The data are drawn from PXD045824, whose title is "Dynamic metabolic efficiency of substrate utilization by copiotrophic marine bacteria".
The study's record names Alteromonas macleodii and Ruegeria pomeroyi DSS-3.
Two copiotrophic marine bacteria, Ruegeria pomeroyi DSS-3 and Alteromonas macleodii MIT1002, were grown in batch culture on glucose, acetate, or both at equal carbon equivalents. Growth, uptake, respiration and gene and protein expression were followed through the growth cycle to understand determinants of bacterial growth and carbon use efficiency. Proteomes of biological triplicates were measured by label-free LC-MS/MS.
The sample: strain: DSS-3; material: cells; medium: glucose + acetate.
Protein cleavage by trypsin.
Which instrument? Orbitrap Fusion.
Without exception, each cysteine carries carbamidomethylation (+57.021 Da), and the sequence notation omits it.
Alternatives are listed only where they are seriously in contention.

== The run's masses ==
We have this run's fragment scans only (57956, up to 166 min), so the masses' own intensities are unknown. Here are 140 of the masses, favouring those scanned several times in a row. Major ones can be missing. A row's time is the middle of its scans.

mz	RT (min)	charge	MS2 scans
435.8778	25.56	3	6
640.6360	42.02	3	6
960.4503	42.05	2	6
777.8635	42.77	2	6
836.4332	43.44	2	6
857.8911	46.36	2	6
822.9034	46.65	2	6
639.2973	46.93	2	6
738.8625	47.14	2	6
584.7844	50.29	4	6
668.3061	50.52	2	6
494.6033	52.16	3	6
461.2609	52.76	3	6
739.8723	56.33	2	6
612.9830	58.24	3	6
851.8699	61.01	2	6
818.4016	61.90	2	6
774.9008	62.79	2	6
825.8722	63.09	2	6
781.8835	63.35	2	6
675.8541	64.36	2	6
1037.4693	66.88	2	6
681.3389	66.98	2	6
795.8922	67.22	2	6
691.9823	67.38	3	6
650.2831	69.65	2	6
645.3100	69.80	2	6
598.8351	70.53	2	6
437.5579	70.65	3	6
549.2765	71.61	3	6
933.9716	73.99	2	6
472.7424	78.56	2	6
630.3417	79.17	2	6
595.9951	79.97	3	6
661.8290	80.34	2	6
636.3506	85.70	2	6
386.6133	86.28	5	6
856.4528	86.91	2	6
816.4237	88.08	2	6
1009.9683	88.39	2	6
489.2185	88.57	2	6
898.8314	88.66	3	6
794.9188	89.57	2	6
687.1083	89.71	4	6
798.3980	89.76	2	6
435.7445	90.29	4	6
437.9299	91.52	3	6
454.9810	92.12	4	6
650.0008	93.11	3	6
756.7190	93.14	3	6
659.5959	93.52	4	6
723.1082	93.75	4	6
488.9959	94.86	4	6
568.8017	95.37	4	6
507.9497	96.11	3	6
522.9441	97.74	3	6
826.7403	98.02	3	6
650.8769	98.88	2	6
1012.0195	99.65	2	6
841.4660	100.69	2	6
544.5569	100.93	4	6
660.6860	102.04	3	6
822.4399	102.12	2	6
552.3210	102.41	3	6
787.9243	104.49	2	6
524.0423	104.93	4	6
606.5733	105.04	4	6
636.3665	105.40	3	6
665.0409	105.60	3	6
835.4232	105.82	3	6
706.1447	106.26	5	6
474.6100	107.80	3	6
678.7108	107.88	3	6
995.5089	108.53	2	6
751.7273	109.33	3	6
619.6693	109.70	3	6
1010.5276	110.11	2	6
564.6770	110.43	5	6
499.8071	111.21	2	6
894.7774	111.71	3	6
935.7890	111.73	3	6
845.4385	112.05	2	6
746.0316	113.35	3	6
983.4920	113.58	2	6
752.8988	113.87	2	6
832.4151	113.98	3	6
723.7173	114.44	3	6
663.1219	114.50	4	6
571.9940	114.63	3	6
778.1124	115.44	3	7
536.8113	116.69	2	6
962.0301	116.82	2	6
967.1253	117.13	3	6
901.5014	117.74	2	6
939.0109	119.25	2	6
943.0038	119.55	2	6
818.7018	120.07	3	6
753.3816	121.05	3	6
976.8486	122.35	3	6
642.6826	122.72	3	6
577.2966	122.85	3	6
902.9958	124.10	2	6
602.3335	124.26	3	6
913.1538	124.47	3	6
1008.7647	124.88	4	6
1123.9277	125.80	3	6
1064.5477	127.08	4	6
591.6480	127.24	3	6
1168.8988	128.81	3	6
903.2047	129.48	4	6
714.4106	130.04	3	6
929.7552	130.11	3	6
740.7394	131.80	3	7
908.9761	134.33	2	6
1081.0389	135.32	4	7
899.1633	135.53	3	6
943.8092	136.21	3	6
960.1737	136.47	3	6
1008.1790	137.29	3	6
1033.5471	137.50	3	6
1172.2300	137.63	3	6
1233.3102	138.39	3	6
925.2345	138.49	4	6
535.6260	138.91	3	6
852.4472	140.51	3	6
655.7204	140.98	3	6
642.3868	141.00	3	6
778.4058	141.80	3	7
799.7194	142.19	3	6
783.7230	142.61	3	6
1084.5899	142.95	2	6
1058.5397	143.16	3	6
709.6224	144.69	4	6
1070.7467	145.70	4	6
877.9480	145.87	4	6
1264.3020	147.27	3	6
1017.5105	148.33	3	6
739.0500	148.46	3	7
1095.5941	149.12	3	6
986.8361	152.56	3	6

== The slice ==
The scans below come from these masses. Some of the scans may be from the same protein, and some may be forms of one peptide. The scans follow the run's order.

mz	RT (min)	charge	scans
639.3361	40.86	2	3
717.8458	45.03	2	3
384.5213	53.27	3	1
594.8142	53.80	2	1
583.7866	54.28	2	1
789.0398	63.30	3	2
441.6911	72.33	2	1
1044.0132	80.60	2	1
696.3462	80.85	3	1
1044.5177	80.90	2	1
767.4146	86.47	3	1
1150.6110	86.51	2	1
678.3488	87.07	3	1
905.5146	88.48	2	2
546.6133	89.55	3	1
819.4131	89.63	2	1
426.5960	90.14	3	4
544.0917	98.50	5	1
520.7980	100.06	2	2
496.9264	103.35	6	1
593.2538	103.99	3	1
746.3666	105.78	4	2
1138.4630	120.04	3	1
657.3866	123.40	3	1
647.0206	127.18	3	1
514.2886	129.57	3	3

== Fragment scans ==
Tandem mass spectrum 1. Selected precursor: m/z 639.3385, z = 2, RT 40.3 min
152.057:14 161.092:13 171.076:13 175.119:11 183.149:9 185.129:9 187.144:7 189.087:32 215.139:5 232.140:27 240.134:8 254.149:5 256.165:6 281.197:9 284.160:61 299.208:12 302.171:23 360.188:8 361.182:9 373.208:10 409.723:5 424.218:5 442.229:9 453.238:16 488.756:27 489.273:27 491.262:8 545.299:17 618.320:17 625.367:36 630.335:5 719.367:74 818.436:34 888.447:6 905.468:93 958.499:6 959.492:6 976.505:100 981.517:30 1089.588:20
Putative IDs:
1) STIASVTEKEGR - 99%
Protein: FAS1-like dehydratase domain-containing protein (SPO1598, Q5LT16)
Fragment ions: a2+ 161.092; b2-H2O+ 171.076; y1+ 175.119; internal IA 185.129; internal TI-CO 187.144; b2+ 189.087; internal TI 215.139; y2+ 232.140; b3-H2O+ 284.160; b3+ 302.171; y6++ 360.188; y3+ 361.182; b4+ 373.208; y7++ 409.723; b5-H2O+ 442.229; y8++ 453.238; y9++ 488.756; y4+ 489.273; y10++ 545.299; y5+ 618.320; p-H2O++ 630.335; y6+ 719.367; y7+ 818.436; y8-NH3+ 888.447; y8+ 905.468; y9-H2O+ 958.499; y9+ 976.505; y10+ 1089.588

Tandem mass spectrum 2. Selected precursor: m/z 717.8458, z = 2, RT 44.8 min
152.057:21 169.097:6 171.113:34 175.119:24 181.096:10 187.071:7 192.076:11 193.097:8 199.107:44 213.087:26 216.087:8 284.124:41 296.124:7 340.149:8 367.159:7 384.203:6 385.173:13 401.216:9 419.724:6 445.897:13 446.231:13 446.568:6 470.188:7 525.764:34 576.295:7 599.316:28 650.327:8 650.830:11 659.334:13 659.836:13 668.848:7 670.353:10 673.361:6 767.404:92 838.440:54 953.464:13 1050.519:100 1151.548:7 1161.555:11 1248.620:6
Putative IDs:
1) ADPTPDAPAPTPER - 99%
Protein: FAS1-like dehydratase domain-containing protein (SPO1598, Q5LT16)
Fragment ions: internal AP 169.097; internal PT-CO 171.113; y1+ 175.119; internal PT-H2O 181.096; b2+ 187.071; internal PT 199.107; internal DP 213.087; b3+ 284.124; b4-H2O+ 367.159; y7++ 384.203; b4+ 385.173; y3+ 401.216; y8++ 419.724; y10++ 525.764; y5+ 599.316; y6+ 670.353; y7+ 767.404; y8+ 838.440; y9+ 953.464; y10+ 1050.519; y12+ 1248.620

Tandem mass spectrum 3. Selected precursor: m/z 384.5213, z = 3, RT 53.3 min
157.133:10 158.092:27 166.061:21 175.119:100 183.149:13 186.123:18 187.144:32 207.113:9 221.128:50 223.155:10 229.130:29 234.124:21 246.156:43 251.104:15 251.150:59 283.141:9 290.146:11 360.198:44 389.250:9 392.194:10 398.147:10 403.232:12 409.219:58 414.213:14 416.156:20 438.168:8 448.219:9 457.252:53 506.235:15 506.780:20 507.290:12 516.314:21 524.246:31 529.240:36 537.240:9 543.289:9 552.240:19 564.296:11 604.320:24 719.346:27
Putative IDs:
1) IHYDVDYAR - 99%
Protein: FAS1-like dehydratase domain-containing protein (SPO1598, Q5LT16)
Fragment ions: y1-NH3+ 158.092; y1+ 175.119; a2+ 223.155; y2-NH3+ 229.130; y2+ 246.156; b2+ 251.150; y3-NH3+ 392.194; y3+ 409.219; b3+ 414.213; internal HYD 416.156; y4-H2O+ 506.235; y4+ 524.246; b4+ 529.240

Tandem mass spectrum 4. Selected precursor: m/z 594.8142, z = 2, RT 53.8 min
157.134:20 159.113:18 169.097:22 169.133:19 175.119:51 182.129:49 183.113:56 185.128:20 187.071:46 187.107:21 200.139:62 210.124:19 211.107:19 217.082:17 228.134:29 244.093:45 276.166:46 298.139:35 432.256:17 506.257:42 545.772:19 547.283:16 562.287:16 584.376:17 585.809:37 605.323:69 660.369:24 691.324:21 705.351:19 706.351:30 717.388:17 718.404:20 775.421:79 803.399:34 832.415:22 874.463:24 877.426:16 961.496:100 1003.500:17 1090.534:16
Putative IDs:
1) QVGEGIVTETR - 99%
Protein: Transcriptional regulator, LysR family (SPO2105, Q5LRM0)
Fragment ions: y1+ 175.119; internal GE 187.071; a2+ 200.139; b2-H2O+ 210.124; b2-NH3+ 211.107; b2+ 228.134; internal GEG 244.093; y2+ 276.166; y4+ 506.257; p-H2O++ 585.809; y5+ 605.323; y6+ 718.404; y7+ 775.421; y9+ 961.496

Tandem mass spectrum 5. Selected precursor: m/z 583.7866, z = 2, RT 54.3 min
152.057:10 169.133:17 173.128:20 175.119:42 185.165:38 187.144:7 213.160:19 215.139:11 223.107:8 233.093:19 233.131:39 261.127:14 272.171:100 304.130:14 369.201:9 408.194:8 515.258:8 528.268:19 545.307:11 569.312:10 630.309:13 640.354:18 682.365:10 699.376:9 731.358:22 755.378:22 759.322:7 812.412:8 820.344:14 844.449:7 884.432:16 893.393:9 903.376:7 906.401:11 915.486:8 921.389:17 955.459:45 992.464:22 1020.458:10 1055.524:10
Putative IDs:
1) YSALTFNGHR picked at isotope +1 - 90%
Protein: FAS1-like dehydratase domain-containing protein (SPO1598, Q5LT16)
Fragment ions: y1+ 175.119; a2+ 223.107; b2-H2O+ 233.093; b3-H2O+ 304.130; y3+ 369.201; y5+ 630.309; y6+ 731.358; y7+ 844.449; y8+ 915.486

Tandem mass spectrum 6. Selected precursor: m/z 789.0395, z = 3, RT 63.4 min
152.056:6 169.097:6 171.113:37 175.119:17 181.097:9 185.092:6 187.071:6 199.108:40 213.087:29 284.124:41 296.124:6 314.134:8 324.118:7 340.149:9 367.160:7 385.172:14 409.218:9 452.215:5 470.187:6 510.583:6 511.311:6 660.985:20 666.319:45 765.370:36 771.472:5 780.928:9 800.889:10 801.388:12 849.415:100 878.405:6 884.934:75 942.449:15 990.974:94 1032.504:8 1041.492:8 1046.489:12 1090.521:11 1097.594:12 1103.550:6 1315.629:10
Against scan 2, the neutral mass is about 930.42 Da heavier. Shared peaks include scan 2's b2+, b3+, b4+ and y1+. Shifted by that mass, divided by the ion's charge: that scan's y7++ to 849.415 (y16++ here), y8++ to 884.934 (y17++ here), y10++ to 990.974 (y19++ here).
Putative IDs:
1) ADPTPDAPAPTPERAPDGAEFSR - 99%
Protein: FAS1-like dehydratase domain-containing protein (SPO1598, Q5LT16)
Fragment ions: internal AP 169.097; internal PT-CO 171.113; y1+ 175.119; internal PT-H2O 181.097; internal DP-CO 185.092; b2+ 187.071; internal PT 199.108; internal DP 213.087; b3+ 284.124; internal DPT-H2O 296.124; internal DPT 314.134; b4-H2O+ 367.160; b4+ 385.172; y3+ 409.218; internal PDAPA 452.215; internal PDGAE 470.187; y6+ 666.319; y14++ 765.370; y15++ 800.889; y15++ isotope 801.388; y16++ 849.415; y8+ 878.405; y17++ 884.934; y18++ 942.449; y19++ 990.974; y20++ 1041.492

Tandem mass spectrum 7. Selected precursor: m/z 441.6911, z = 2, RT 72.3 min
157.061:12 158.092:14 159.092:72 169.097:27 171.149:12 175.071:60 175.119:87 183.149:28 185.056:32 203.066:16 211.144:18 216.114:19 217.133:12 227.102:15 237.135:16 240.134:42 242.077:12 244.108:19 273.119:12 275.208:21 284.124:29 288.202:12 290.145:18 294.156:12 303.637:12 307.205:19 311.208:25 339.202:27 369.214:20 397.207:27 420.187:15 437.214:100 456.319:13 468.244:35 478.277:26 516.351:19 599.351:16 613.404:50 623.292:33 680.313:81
Putative IDs:
1) DSGWFDR - 99%
Protein: Acetyl-CoA acyltransferase/thiolase (SPOA0425, Q5LKF6)
Fragment ions: y1-NH3+ 158.092; imm(W) 159.092; a2+ 175.071; y1+ 175.119; b2-H2O+ 185.056; b2+ 203.066; internal GW-CO 216.114; b3-H2O+ 242.077; internal GW 244.108; y2-NH3+ 273.119; y2+ 290.145; y4-NH3++ 303.637; y3-NH3+ 420.187; y3+ 437.214; y4+ 623.292; y5+ 680.313

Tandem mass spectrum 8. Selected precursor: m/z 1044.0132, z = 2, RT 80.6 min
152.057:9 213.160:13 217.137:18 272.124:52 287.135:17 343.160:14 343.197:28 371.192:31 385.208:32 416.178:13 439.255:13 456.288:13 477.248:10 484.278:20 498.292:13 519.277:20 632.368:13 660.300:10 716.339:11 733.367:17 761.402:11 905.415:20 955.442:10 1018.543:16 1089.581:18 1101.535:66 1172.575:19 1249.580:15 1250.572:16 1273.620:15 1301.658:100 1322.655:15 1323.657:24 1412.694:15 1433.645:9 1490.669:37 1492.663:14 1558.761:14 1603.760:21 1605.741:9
Putative IDs:
1) VGDVILGCTAPVGDQGACVAK - 99%
Protein: Acetyl-CoA acyltransferase/thiolase (SPOA0425, Q5LKF6)
Fragment ions: b3+ 272.124; a4+ 343.197; b4+ 371.192; internal GDVI 385.208; y4+ 477.248; b5+ 484.278; y7-NH3+ 716.339; y7+ 733.367; y9+ 905.415; y11+ 1101.535; y12+ 1172.575; y13+ 1273.620; y14+ 1433.645; y15+ 1490.669; y16+ 1603.760
Looks chimeric with: MITGQEQPDAGSIEIGDTVK (2+, m/z 1045.01): y5+ 519.277; b6+ 660.300; y7+ 761.402; y10+ 1018.543; y11+ 1089.581; y13+ 1301.658; y15+ 1558.761

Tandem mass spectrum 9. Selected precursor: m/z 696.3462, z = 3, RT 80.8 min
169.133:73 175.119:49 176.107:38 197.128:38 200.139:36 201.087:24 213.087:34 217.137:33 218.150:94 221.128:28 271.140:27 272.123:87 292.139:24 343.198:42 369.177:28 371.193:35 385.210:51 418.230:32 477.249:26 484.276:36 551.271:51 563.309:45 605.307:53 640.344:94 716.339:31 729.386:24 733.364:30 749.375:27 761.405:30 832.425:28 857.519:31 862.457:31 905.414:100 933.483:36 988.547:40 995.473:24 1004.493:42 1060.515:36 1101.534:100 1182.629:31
The same neutral mass as scan 8, in a different charge state and at about the same time. Shared peaks include that scan's b3+, b4+, b5+, y4+, y7+, y9+ and y11+.
Putative IDs:
1) VGDVILGCTAPVGDQGACVAK - 99%
Protein: Acetyl-CoA acyltransferase/thiolase (SPOA0425, Q5LKF6)
Fragment ions: internal PV-CO 169.133; internal PV 197.128; y2-H2O+ 200.139; y2+ 218.150; b3+ 272.123; a4+ 343.198; internal PVGD 369.177; b4+ 371.193; internal GDVI 385.210; y4+ 477.249; b5+ 484.276; y11++ 551.271; y6+ 605.307; y7-NH3+ 716.339; y7+ 733.364; y9+ 905.414; y11+ 1101.534; b12+ 1182.629
Looks chimeric with: LPGHMNVLLAEAK (2+, m/z 696.89): y4+ 418.230; b7+ 749.375; b8+ 862.457; y9+ 988.547

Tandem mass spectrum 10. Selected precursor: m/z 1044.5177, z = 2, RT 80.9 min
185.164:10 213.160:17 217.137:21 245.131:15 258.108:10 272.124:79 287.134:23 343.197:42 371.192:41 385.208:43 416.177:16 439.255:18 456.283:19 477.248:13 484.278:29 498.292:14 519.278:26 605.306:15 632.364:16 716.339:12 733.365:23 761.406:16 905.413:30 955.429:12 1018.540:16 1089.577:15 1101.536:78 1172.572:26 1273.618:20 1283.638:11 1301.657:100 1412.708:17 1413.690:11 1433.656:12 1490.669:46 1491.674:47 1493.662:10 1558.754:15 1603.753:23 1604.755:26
Putative IDs:
1) VGDVILGCTAPVGDQGACVAK picked at isotope +1 - 99%
Protein: Acetyl-CoA acyltransferase/thiolase (SPOA0425, Q5LKF6)
Fragment ions: internal VI-CO 185.164; internal VI 213.160; b3+ 272.124; a4+ 343.197; b4+ 371.192; internal GDVI 385.208; a5+ 456.283; y4+ 477.248; b5+ 484.278; y6+ 605.306; y7-NH3+ 716.339; y7+ 733.365; y9+ 905.413; y11+ 1101.536; y12+ 1172.572; y13+ 1273.618; y14+ 1433.656; y15+ 1490.669; y15+ isotope 1491.674; y16+ 1603.753; y16+ isotope 1604.755

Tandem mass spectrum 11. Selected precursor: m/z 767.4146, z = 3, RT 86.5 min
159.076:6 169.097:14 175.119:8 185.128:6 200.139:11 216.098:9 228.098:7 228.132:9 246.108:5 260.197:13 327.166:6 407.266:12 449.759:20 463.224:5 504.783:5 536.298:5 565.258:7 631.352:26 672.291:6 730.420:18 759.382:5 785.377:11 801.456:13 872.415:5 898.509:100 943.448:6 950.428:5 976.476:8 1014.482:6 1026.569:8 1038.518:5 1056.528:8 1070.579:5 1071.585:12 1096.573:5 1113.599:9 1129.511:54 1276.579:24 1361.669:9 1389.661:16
Putative IDs:
1) TGSVAQASTLTGLSQPAVSQQLR - 90%
Protein: Transcriptional regulator, LysR family (SPO0980, Q5LUS3)
Fragment ions: b2+ 159.076; internal PA 169.097; y1+ 175.119; internal SQ 216.098; b3-H2O+ 228.098; b3+ 246.108; b4-H2O+ 327.166; y8++ 449.759; y9-H2O++ 504.783; y5+ 631.352; y6+ 730.420; b9-H2O+ 785.377; y7+ 801.456; y8+ 898.509; y9+ 1026.569; b12-H2O+ 1056.528; y21++ 1071.585; y10-NH3+ 1096.573; y10+ 1113.599
Looks chimeric with: ARGEEELSAADFLK (2+, m/z 768.39): y2+ 260.197; y3+ 407.266; b6+ 672.291; b8+ 872.415; b9+ 943.448; b10+ 1014.482; b11+ 1129.511; b12+ 1276.579; b13+ 1389.661

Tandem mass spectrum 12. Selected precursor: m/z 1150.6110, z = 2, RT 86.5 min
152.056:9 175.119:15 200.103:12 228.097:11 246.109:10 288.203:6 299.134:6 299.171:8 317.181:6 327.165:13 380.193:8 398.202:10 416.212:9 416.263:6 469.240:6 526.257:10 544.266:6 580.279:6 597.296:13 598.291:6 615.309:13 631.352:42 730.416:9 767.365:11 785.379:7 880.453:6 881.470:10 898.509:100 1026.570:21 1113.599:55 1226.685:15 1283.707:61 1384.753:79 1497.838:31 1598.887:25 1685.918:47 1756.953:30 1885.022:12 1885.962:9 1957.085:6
The same neutral mass as scan 11, in a different charge state and at about the same time. Shared peaks include that scan's b3+, y1+, y5+, y6+, y8+, y9+ and y10+.
Putative IDs:
1) TGSVAQASTLTGLSQPAVSQQLR - 99%
Protein: Transcriptional regulator, LysR family (SPO0980, Q5LUS3)
Fragment ions: y1+ 175.119; internal AQ 200.103; b3-H2O+ 228.097; b3+ 246.109; y2+ 288.203; internal VAQ 299.171; b4-H2O+ 327.165; b5-H2O+ 398.202; b5+ 416.212; y3+ 416.263; b6-H2O+ 526.257; b7-H2O+ 597.296; b7+ 615.309; y5+ 631.352; y6+ 730.416; b9-H2O+ 785.379; y8+ 898.509; y9+ 1026.570; y10+ 1113.599; y11+ 1226.685; y12+ 1283.707; y13+ 1384.753; y14+ 1497.838; y15+ 1598.887; y16+ 1685.918; y17+ 1756.953; y18+ 1885.022

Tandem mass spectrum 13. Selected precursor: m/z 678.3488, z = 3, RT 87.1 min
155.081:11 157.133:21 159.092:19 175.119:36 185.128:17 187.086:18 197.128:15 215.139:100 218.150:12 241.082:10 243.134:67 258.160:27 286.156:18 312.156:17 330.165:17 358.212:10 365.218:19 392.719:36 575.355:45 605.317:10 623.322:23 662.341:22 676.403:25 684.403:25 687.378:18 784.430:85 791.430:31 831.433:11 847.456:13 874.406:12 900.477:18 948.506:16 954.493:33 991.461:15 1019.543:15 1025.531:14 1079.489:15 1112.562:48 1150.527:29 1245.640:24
Putative IDs:
1) AAVQAAHWDEAVPGVQLDR - 90%
Protein: Acetyl-CoA acyltransferase/thiolase (SPOA0425, Q5LKF6)
Fragment ions: imm(W) 159.092; y1+ 175.119; y7++ 392.719; y6+ 687.378; y7+ 784.430; b10+ 1079.489; b11+ 1150.527
Looks chimeric with: LESAYDTPLFAK (2+, m/z 677.85): y2+ 218.150; b2+ 243.134; b3+ 330.165; y3+ 365.218; y5+ 575.355; y6+ 676.403; y7+ 791.430; y8+ 954.493; y9+ 1025.531; y10+ 1112.562

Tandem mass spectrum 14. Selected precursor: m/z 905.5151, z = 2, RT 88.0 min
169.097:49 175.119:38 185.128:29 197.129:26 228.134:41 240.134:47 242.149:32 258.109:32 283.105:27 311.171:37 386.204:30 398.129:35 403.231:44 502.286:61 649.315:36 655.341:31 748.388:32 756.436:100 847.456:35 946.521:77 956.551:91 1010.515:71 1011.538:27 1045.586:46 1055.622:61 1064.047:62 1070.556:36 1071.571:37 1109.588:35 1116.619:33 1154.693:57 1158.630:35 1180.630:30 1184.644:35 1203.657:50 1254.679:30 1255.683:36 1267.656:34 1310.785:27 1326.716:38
Putative IDs:
1) AAVQEGVVVGGGVALVQAGK picked at isotope +1 - 90%
Protein: Chaperonin GroEL (groEL, Q5LV15)
Fragment ions: internal GVA 228.134; b3+ 242.149; y4-NH3+ 386.204; y4+ 403.231; b7+ 655.341; y11+ 956.551; y12+ 1055.622; y13+ 1154.693; y15+ 1310.785

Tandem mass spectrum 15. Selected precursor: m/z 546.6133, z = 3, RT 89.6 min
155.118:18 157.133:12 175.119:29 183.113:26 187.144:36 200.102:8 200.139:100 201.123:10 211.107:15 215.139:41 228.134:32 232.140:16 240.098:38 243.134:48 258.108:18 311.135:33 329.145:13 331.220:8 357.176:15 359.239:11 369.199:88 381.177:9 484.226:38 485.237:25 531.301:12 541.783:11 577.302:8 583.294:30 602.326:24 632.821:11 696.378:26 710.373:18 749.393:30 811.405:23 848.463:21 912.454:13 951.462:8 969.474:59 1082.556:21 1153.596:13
Putative IDs:
1) NLEQALGTDLVDHGR - 99%
Protein: Transcriptional regulator, LysR family (SPO0980, Q5LUS3)
Fragment ions: y1+ 175.119; internal QA 200.102; a2+ 200.139; b2-NH3+ 211.107; b2+ 228.134; y2+ 232.140; internal EQ-H2O 240.098; internal EQ 258.108; internal EQA-H2O 311.135; internal EQA 329.145; b3+ 357.176; y3+ 369.199; y4+ 484.226; b4+ 485.237; y10++ 541.783; y11++ 577.302; y5+ 583.294; y12-NH3++ 632.821; y6+ 696.378; y7+ 811.405; y8+ 912.454; y9-H2O+ 951.462; y9+ 969.474; y10+ 1082.556; y11+ 1153.596
Looks chimeric with: LEVFGADALR (2+, m/z 545.80): b2+ 243.134; y3+ 359.239; y6+ 602.326; y7+ 749.393; y8+ 848.463

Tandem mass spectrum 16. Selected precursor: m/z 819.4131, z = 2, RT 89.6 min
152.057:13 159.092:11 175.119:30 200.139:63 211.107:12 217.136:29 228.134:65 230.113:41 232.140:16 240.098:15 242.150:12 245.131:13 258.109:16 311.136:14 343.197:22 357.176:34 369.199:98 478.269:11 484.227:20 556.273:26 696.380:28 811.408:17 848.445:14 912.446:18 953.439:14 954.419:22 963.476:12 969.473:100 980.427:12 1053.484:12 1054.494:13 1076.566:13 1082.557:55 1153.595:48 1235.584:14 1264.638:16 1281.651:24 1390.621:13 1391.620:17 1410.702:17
Same neutral mass as scan 15, in a different charge state and at about the same time. Recurring here: scan 15's y3+, y4+, y6+, y7+, y8+, y9+, y10+ and y11+.
Putative IDs:
1) NLEQALGTDLVDHGR - 99%
Protein: Transcriptional regulator, LysR family (SPO0980, Q5LUS3)
Fragment ions: y1+ 175.119; a2+ 200.139; b2-NH3+ 211.107; b2+ 228.134; internal EQ-CO 230.113; y2+ 232.140; internal EQ-H2O 240.098; internal ALG 242.150; internal EQ 258.109; internal ALGT 343.197; b3+ 357.176; y3+ 369.199; y4+ 484.227; b5+ 556.273; y6+ 696.380; y7+ 811.408; y8+ 912.446; y9+ 969.473; y10+ 1082.557; y11+ 1153.595; y12-NH3+ 1264.638; y12+ 1281.651; y13+ 1410.702

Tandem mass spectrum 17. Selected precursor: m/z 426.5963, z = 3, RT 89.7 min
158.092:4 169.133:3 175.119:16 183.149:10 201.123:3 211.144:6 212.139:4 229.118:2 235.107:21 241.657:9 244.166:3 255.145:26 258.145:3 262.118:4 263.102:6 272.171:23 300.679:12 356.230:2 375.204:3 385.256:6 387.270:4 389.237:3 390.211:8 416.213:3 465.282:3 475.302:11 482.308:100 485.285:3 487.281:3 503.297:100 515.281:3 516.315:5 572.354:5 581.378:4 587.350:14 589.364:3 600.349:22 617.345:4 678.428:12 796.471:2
Putative IDs:
1) KGGFLPPVPLPR - 99%
Protein: FAS1-like dehydratase domain-containing protein (SPO1598, Q5LT16)
Fragment ions: y1-NH3+ 158.092; y1+ 175.119; internal LP-CO 183.149; internal LP 211.144; y4++ 241.657; y2-NH3+ 255.145; internal GGF 262.118; y2+ 272.171; b6++ 300.679; internal GGFL 375.204; y3+ 385.256; b4+ 390.211; y4-NH3+ 465.282; a5+ 475.302; y4+ 482.308; b5-H2O+ 485.285; b5+ 503.297; a6+ 572.354; y5+ 581.378; b6+ 600.349; y6+ 678.428; b8+ 796.471

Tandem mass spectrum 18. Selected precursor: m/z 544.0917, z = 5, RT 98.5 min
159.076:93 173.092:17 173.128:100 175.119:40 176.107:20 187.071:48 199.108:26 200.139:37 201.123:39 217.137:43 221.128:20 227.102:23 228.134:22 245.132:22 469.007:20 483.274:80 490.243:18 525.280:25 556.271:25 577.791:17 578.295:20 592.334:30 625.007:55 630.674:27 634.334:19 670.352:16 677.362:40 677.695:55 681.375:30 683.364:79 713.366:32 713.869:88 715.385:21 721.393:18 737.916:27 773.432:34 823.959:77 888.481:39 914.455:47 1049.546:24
Relative to scan 16, the neutral mass is about 1078.61 Da heavier. Shared peaks include scan 16's b2+, b5+ and y1+.
Putative IDs:
1) NLEQALGTDLVDHGRRPMVLTPAGR - 90%
Protein: Transcriptional regulator, LysR family (SPO0980, Q5LUS3)
Fragment ions: y1+ 175.119; a2+ 200.139; b2+ 228.134; y13+++ 483.274; b5+ 556.271; y16+++ 592.334; y17+++ 630.674; y19+++ 683.364

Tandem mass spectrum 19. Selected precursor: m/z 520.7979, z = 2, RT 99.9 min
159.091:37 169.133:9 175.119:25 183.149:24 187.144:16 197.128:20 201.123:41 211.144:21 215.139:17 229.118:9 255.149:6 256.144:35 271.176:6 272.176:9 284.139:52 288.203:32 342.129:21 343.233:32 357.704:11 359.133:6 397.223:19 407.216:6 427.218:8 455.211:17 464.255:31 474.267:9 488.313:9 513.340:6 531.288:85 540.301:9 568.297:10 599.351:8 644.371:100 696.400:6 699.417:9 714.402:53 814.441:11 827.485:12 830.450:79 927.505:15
Putative IDs:
1) LPWLGGELR - 99%
Protein: Transcriptional regulator, LysR family (SPO0980, Q5LUS3)
Fragment ions: imm(W) 159.091; y1+ 175.119; a2+ 183.149; b2+ 211.144; internal PW-CO 256.144; y2-NH3+ 271.176; internal PW 284.139; y2+ 288.203; b3+ 397.223; y7-NH3++ 407.216; y8++ 464.255; y4+ 474.267; y5+ 531.288; y6+ 644.371; y7+ 830.450; y8+ 927.505
Looks chimeric with: DLDWGIPVK (2+, m/z 521.78): b2+ 229.118; y3+ 343.233; y5+ 513.340; y6+ 699.417; y7+ 814.441

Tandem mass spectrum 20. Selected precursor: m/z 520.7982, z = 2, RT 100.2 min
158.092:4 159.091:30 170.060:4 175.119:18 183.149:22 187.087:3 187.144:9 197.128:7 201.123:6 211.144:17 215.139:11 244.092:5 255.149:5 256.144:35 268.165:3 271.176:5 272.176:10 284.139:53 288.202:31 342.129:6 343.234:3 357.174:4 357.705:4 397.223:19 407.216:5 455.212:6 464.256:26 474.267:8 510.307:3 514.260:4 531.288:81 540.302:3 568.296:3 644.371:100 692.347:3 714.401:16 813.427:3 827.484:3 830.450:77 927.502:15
Same precursor as scan 19 and at about the same time. Recurring here: that scan's y1+, y2+, y4+, y5+, y6+, y7+, y8+ and y8++.
Putative IDs:
1) LPWLGGELR - 99%
Protein: Transcriptional regulator, LysR family (SPO0980, Q5LUS3)
Fragment ions: y1-NH3+ 158.092; imm(W) 159.091; y1+ 175.119; a2+ 183.149; b2+ 211.144; internal GGE 244.092; internal PW-CO 256.144; y2-NH3+ 271.176; internal PW 284.139; y2+ 288.202; internal LGGE 357.174; b3+ 397.223; y7-NH3++ 407.216; y8++ 464.256; y4+ 474.267; b4+ 510.307; y5-NH3+ 514.260; y5+ 531.288; y6+ 644.371; y7-NH3+ 813.427; y7+ 830.450; y8+ 927.502

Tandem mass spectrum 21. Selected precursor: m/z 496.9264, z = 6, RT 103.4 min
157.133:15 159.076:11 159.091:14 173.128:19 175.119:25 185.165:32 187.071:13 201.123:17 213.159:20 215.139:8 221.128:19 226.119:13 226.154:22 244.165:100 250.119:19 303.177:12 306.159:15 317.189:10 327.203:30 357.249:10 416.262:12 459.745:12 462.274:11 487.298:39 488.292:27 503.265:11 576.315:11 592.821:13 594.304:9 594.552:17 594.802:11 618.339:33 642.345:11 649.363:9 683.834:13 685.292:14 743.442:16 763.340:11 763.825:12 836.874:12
Putative IDs: no peptide assigned

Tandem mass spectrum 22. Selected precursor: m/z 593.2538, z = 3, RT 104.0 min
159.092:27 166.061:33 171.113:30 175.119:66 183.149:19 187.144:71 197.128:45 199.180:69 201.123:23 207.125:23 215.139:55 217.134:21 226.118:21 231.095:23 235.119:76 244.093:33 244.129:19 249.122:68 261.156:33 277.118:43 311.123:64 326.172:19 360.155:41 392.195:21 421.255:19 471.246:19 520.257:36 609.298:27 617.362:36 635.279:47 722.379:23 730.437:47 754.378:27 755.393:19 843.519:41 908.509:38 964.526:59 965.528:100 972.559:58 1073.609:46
Putative IDs: not identified

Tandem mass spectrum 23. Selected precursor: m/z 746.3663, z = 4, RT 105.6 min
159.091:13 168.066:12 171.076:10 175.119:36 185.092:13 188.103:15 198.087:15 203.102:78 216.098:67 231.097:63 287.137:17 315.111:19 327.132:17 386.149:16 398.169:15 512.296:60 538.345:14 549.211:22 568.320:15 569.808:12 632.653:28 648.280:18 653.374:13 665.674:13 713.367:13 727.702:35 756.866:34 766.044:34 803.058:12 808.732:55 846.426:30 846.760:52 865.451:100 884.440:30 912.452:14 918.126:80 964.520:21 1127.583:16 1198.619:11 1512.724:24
Putative IDs:
1) TETNLQDWVGRQESAEDWLRPQPAR - 99%
Protein: FAS1-like dehydratase domain-containing protein (SPO1598, Q5LT16)
Fragment ions: imm(W) 159.091; y1+ 175.119; a2+ 203.102; b2+ 231.097; y8++ 512.296; y5+ 568.320; y9++ 569.808; y16+++ 632.653; y17+++ 665.674; y12++ 713.367; y18+++ 727.702; y19+++ 766.044; y20+++ 808.732; y21+++ 846.426; y21+++ isotope 846.760; y22+++ 884.440; y23+++ 918.126
Looks chimeric with: NTAYYIPGCAYVPDDLLHR (3+, m/z 746.69): b2+ 216.098; b3+ 287.137; y4+ 538.345; y5+ 653.374; y7+ 865.451; y8+ 964.520; y9+ 1127.583; y10+ 1198.619; y13+ 1512.724

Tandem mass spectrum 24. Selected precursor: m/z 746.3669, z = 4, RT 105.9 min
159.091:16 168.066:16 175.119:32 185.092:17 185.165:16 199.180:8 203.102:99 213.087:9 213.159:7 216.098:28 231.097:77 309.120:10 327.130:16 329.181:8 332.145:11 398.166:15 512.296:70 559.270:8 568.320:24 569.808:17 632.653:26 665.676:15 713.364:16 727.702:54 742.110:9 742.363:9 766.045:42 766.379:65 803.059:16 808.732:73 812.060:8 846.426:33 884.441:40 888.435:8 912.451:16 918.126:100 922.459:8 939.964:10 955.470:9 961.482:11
The same precursor as scan 23 and at about the same time. Shared peaks include that scan's y16+++, y17+++, y18+++, y19+++, y20+++, y21+++, y22+++ and y23+++.
Putative IDs:
1) TETNLQDWVGRQESAEDWLRPQPAR - 99%
Protein: FAS1-like dehydratase domain-containing protein (SPO1598, Q5LT16)
Fragment ions: imm(W) 159.091; y1+ 175.119; a2+ 203.102; b2-H2O+ 213.087; internal TN 216.098; b2+ 231.097; internal TNL 329.181; b3+ 332.145; y8++ 512.296; b5+ 559.270; y5+ 568.320; y9++ 569.808; y16+++ 632.653; y17+++ 665.676; y12++ 713.364; y18+++ 727.702; p-NH3++++ 742.110; p-NH3++++ isotope 742.363; y19+++ 766.045; y19+++ isotope 766.379; y20+++ 808.732; y21+++ 846.426; y22+++ 884.441; y23+++ 918.126; y16-NH3++ 939.964

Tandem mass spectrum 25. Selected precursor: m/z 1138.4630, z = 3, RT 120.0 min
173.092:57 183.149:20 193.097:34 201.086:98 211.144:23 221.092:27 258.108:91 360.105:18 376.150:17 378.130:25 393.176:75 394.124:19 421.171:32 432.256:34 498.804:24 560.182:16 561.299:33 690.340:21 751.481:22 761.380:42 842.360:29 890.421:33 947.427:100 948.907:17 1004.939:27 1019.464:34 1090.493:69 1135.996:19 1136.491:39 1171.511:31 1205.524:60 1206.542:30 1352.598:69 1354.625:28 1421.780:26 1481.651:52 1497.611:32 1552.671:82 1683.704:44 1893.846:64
Putative IDs:
1) AEGYYDDEEAFDDPLMAEFDAEEAEERKE - 99%
Protein: Sec-independent protein translocase protein TatC (tatC, Q5LQ15)
Fragment ions: a2+ 173.092; internal PL-CO 183.149; internal GY-CO 193.097; b2+ 201.086; internal PL 211.144; internal GY 221.092; b3+ 258.108; internal DDE 360.105; internal FDD 378.130; a4+ 393.176; internal YDD 394.124; b4+ 421.171; y3+ 432.256; y4+ 561.299; y5+ 690.340; y6+ 761.380; y14++ 842.360; y7+ 890.421; y16++ 947.427; y17++ 1004.939; y8+ 1019.464; y9+ 1090.493; y19++ 1135.996; y19++ isotope 1136.491; y20++ 1171.511; y10+ 1205.524; y11+ 1352.598; y12+ 1481.651; y13+ 1552.671; y14+ 1683.704; y16+ 1893.846

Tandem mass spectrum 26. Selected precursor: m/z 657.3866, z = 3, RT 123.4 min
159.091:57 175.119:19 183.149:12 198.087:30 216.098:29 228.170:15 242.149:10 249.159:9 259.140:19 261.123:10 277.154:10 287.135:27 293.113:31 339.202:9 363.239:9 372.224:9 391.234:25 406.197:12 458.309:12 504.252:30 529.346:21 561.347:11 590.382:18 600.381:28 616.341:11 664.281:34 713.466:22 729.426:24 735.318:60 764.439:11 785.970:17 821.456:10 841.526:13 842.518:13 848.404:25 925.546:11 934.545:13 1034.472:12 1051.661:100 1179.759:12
Putative IDs:
1) ASGALYEVKPIQLAAGLLR - 99%
Protein: Acetyl-CoA acyltransferase/thiolase (SPOA0425, Q5LKF6)
Fragment ions: y1+ 175.119; b3-H2O+ 198.087; b3+ 216.098; internal VK 228.170; internal IQ 242.149; internal LY-CO 249.159; a4+ 259.140; internal LY 277.154; b4+ 287.135; internal YE 293.113; internal PIQ 339.202; internal LYE 406.197; y4+ 458.309; y5+ 529.346; y11++ 590.382; y6+ 600.381; y7+ 713.466; y14++ 785.970; y8+ 841.526; y15++ 842.518; y10+ 1051.661; y11+ 1179.759
Looks chimeric with: LGPPPVPYLWLACGSQGR (3+, m/z 656.68): y5+ 504.252; y6+ 664.281; y7+ 735.318; b8+ 821.456; y8+ 848.404; b9+ 934.545

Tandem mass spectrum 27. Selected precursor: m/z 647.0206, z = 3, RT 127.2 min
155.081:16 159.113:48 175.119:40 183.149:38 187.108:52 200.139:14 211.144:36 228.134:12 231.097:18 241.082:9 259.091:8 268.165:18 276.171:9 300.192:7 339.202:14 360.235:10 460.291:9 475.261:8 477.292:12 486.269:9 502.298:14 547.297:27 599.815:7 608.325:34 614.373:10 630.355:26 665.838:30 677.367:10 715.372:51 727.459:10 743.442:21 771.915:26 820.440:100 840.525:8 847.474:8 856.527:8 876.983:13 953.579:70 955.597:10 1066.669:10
Putative IDs:
1) SVLPLVDQALASADRLDR - 90%
Protein: Transcriptional regulator, LysR family (SPO2105, Q5LRM0)
Fragment ions: a2+ 159.113; y1+ 175.119; internal LP-CO 183.149; b2+ 187.108; internal LP 211.144; b3+ 300.192; y15+++ 547.297; y11-NH3++ 599.815; y11++ 608.325; y12++ 665.838; y13++ 715.372; y14++ 771.915; y15++ 820.440; y16++ 876.983
Looks chimeric with: EEPGLAFKIPLIQEVVR (3+, m/z 646.71): b2+ 259.091; y4+ 502.298; y5+ 630.355; y6+ 743.442; y7+ 856.527; y8+ 953.579

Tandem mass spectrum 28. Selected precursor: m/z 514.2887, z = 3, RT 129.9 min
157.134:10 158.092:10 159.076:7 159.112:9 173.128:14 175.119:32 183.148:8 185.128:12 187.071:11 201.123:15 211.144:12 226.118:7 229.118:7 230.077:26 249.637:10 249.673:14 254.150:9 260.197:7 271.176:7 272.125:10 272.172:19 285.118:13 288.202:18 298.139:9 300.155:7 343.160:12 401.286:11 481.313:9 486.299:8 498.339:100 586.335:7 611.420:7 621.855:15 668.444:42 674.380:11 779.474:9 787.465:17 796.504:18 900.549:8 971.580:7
Putative IDs:
1) GGDMLASLQGLPLLR - 99%
Protein: Transcriptional regulator, LysR family (SPO0980, Q5LUS3)
Fragment ions: internal LA-CO 157.134; y1-NH3+ 158.092; internal AS 159.076; internal SL-CO 173.128; y1+ 175.119; internal LP-CO 183.148; internal LA 185.128; internal SL 201.123; internal LP 211.144; b3+ 230.077; y4++ 249.673; y2-NH3+ 271.176; y2+ 288.202; y3+ 401.286; y4-NH3+ 481.313; y4+ 498.339; y5+ 611.420; y6+ 668.444; y7-NH3+ 779.474; y7+ 796.504

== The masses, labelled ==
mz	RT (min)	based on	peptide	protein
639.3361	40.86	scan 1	STIASVTEKEGR	FAS1-like dehydratase domain-containing protein (Q5LT16)
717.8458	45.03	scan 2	ADPTPDAPAPTPER	FAS1-like dehydratase domain-containing protein (Q5LT16)
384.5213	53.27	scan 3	IHYDVDYAR	FAS1-like dehydratase domain-containing protein (Q5LT16)
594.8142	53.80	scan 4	QVGEGIVTETR	Transcriptional regulator, LysR family (Q5LRM0)
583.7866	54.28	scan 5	YSALTFNGHR picked at isotope +1	FAS1-like dehydratase domain-containing protein (Q5LT16)
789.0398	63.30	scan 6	ADPTPDAPAPTPERAPDGAEFSR	FAS1-like dehydratase domain-containing protein (Q5LT16)
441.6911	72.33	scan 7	DSGWFDR	Acetyl-CoA acyltransferase/thiolase (Q5LKF6)
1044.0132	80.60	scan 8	VGDVILGCTAPVGDQGACVAK	Acetyl-CoA acyltransferase/thiolase (Q5LKF6)
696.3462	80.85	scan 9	VGDVILGCTAPVGDQGACVAK	Acetyl-CoA acyltransferase/thiolase (Q5LKF6)
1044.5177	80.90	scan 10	VGDVILGCTAPVGDQGACVAK picked at isotope +1	Acetyl-CoA acyltransferase/thiolase (Q5LKF6)
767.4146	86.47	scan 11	TGSVAQASTLTGLSQPAVSQQLR	Transcriptional regulator, LysR family (Q5LUS3)
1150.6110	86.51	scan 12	TGSVAQASTLTGLSQPAVSQQLR	Transcriptional regulator, LysR family (Q5LUS3)
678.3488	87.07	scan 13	AAVQAAHWDEAVPGVQLDR	Acetyl-CoA acyltransferase/thiolase (Q5LKF6)
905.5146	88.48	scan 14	AAVQEGVVVGGGVALVQAGK picked at isotope +1	groEL
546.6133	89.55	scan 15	NLEQALGTDLVDHGR	Transcriptional regulator, LysR family (Q5LUS3)
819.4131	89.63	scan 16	NLEQALGTDLVDHGR	Transcriptional regulator, LysR family (Q5LUS3)
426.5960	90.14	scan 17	KGGFLPPVPLPR	FAS1-like dehydratase domain-containing protein (Q5LT16)
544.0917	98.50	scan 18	NLEQALGTDLVDHGRRPMVLTPAGR	Transcriptional regulator, LysR family (Q5LUS3)
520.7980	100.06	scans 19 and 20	LPWLGGELR	Transcriptional regulator, LysR family (Q5LUS3)
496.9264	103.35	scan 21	not assigned	-
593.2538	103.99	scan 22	not assigned	-
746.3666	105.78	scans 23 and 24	TETNLQDWVGRQESAEDWLRPQPAR	FAS1-like dehydratase domain-containing protein (Q5LT16)
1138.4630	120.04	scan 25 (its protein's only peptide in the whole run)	AEGYYDDEEAFDDPLMAEFDAEEAEERKE	tatC (rests on one peptide)
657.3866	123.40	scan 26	ASGALYEVKPIQLAAGLLR	Acetyl-CoA acyltransferase/thiolase (Q5LKF6)
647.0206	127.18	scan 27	SVLPLVDQALASADRLDR	Transcriptional regulator, LysR family (Q5LRM0)
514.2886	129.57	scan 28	GGDMLASLQGLPLLR	Transcriptional regulator, LysR family (Q5LUS3)

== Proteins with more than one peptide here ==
- Scans 1, 2, 3, 5, 6, 17, 23 and 24: 7 peptides of FAS1-like dehydratase domain-containing protein (SPO1598, Q5LT16). These scans cover residues 2-26, 70-81, 105-116, 147-169 and 181-199 of its 277 residues.
- Scans 4 and 27: 2 peptides of Transcriptional regulator, LysR family (SPO2105, Q5LRM0). These scans cover residues 71-88 and 301-311 of its 321 residues.
- Scans 7, 8, 9, 10, 13 and 26: 4 peptides of Acetyl-CoA acyltransferase/thiolase (SPOA0425, Q5LKF6). These scans cover residues 20-38, 51-90 and 183-189 of its 402 residues.
- Scans 11, 12, 15, 16, 18, 19, 20 and 28: 5 peptides of Transcriptional regulator, LysR family (SPO0980, Q5LUS3). These scans cover residues 18-65, 181-195 and 307-315 of its 319 residues.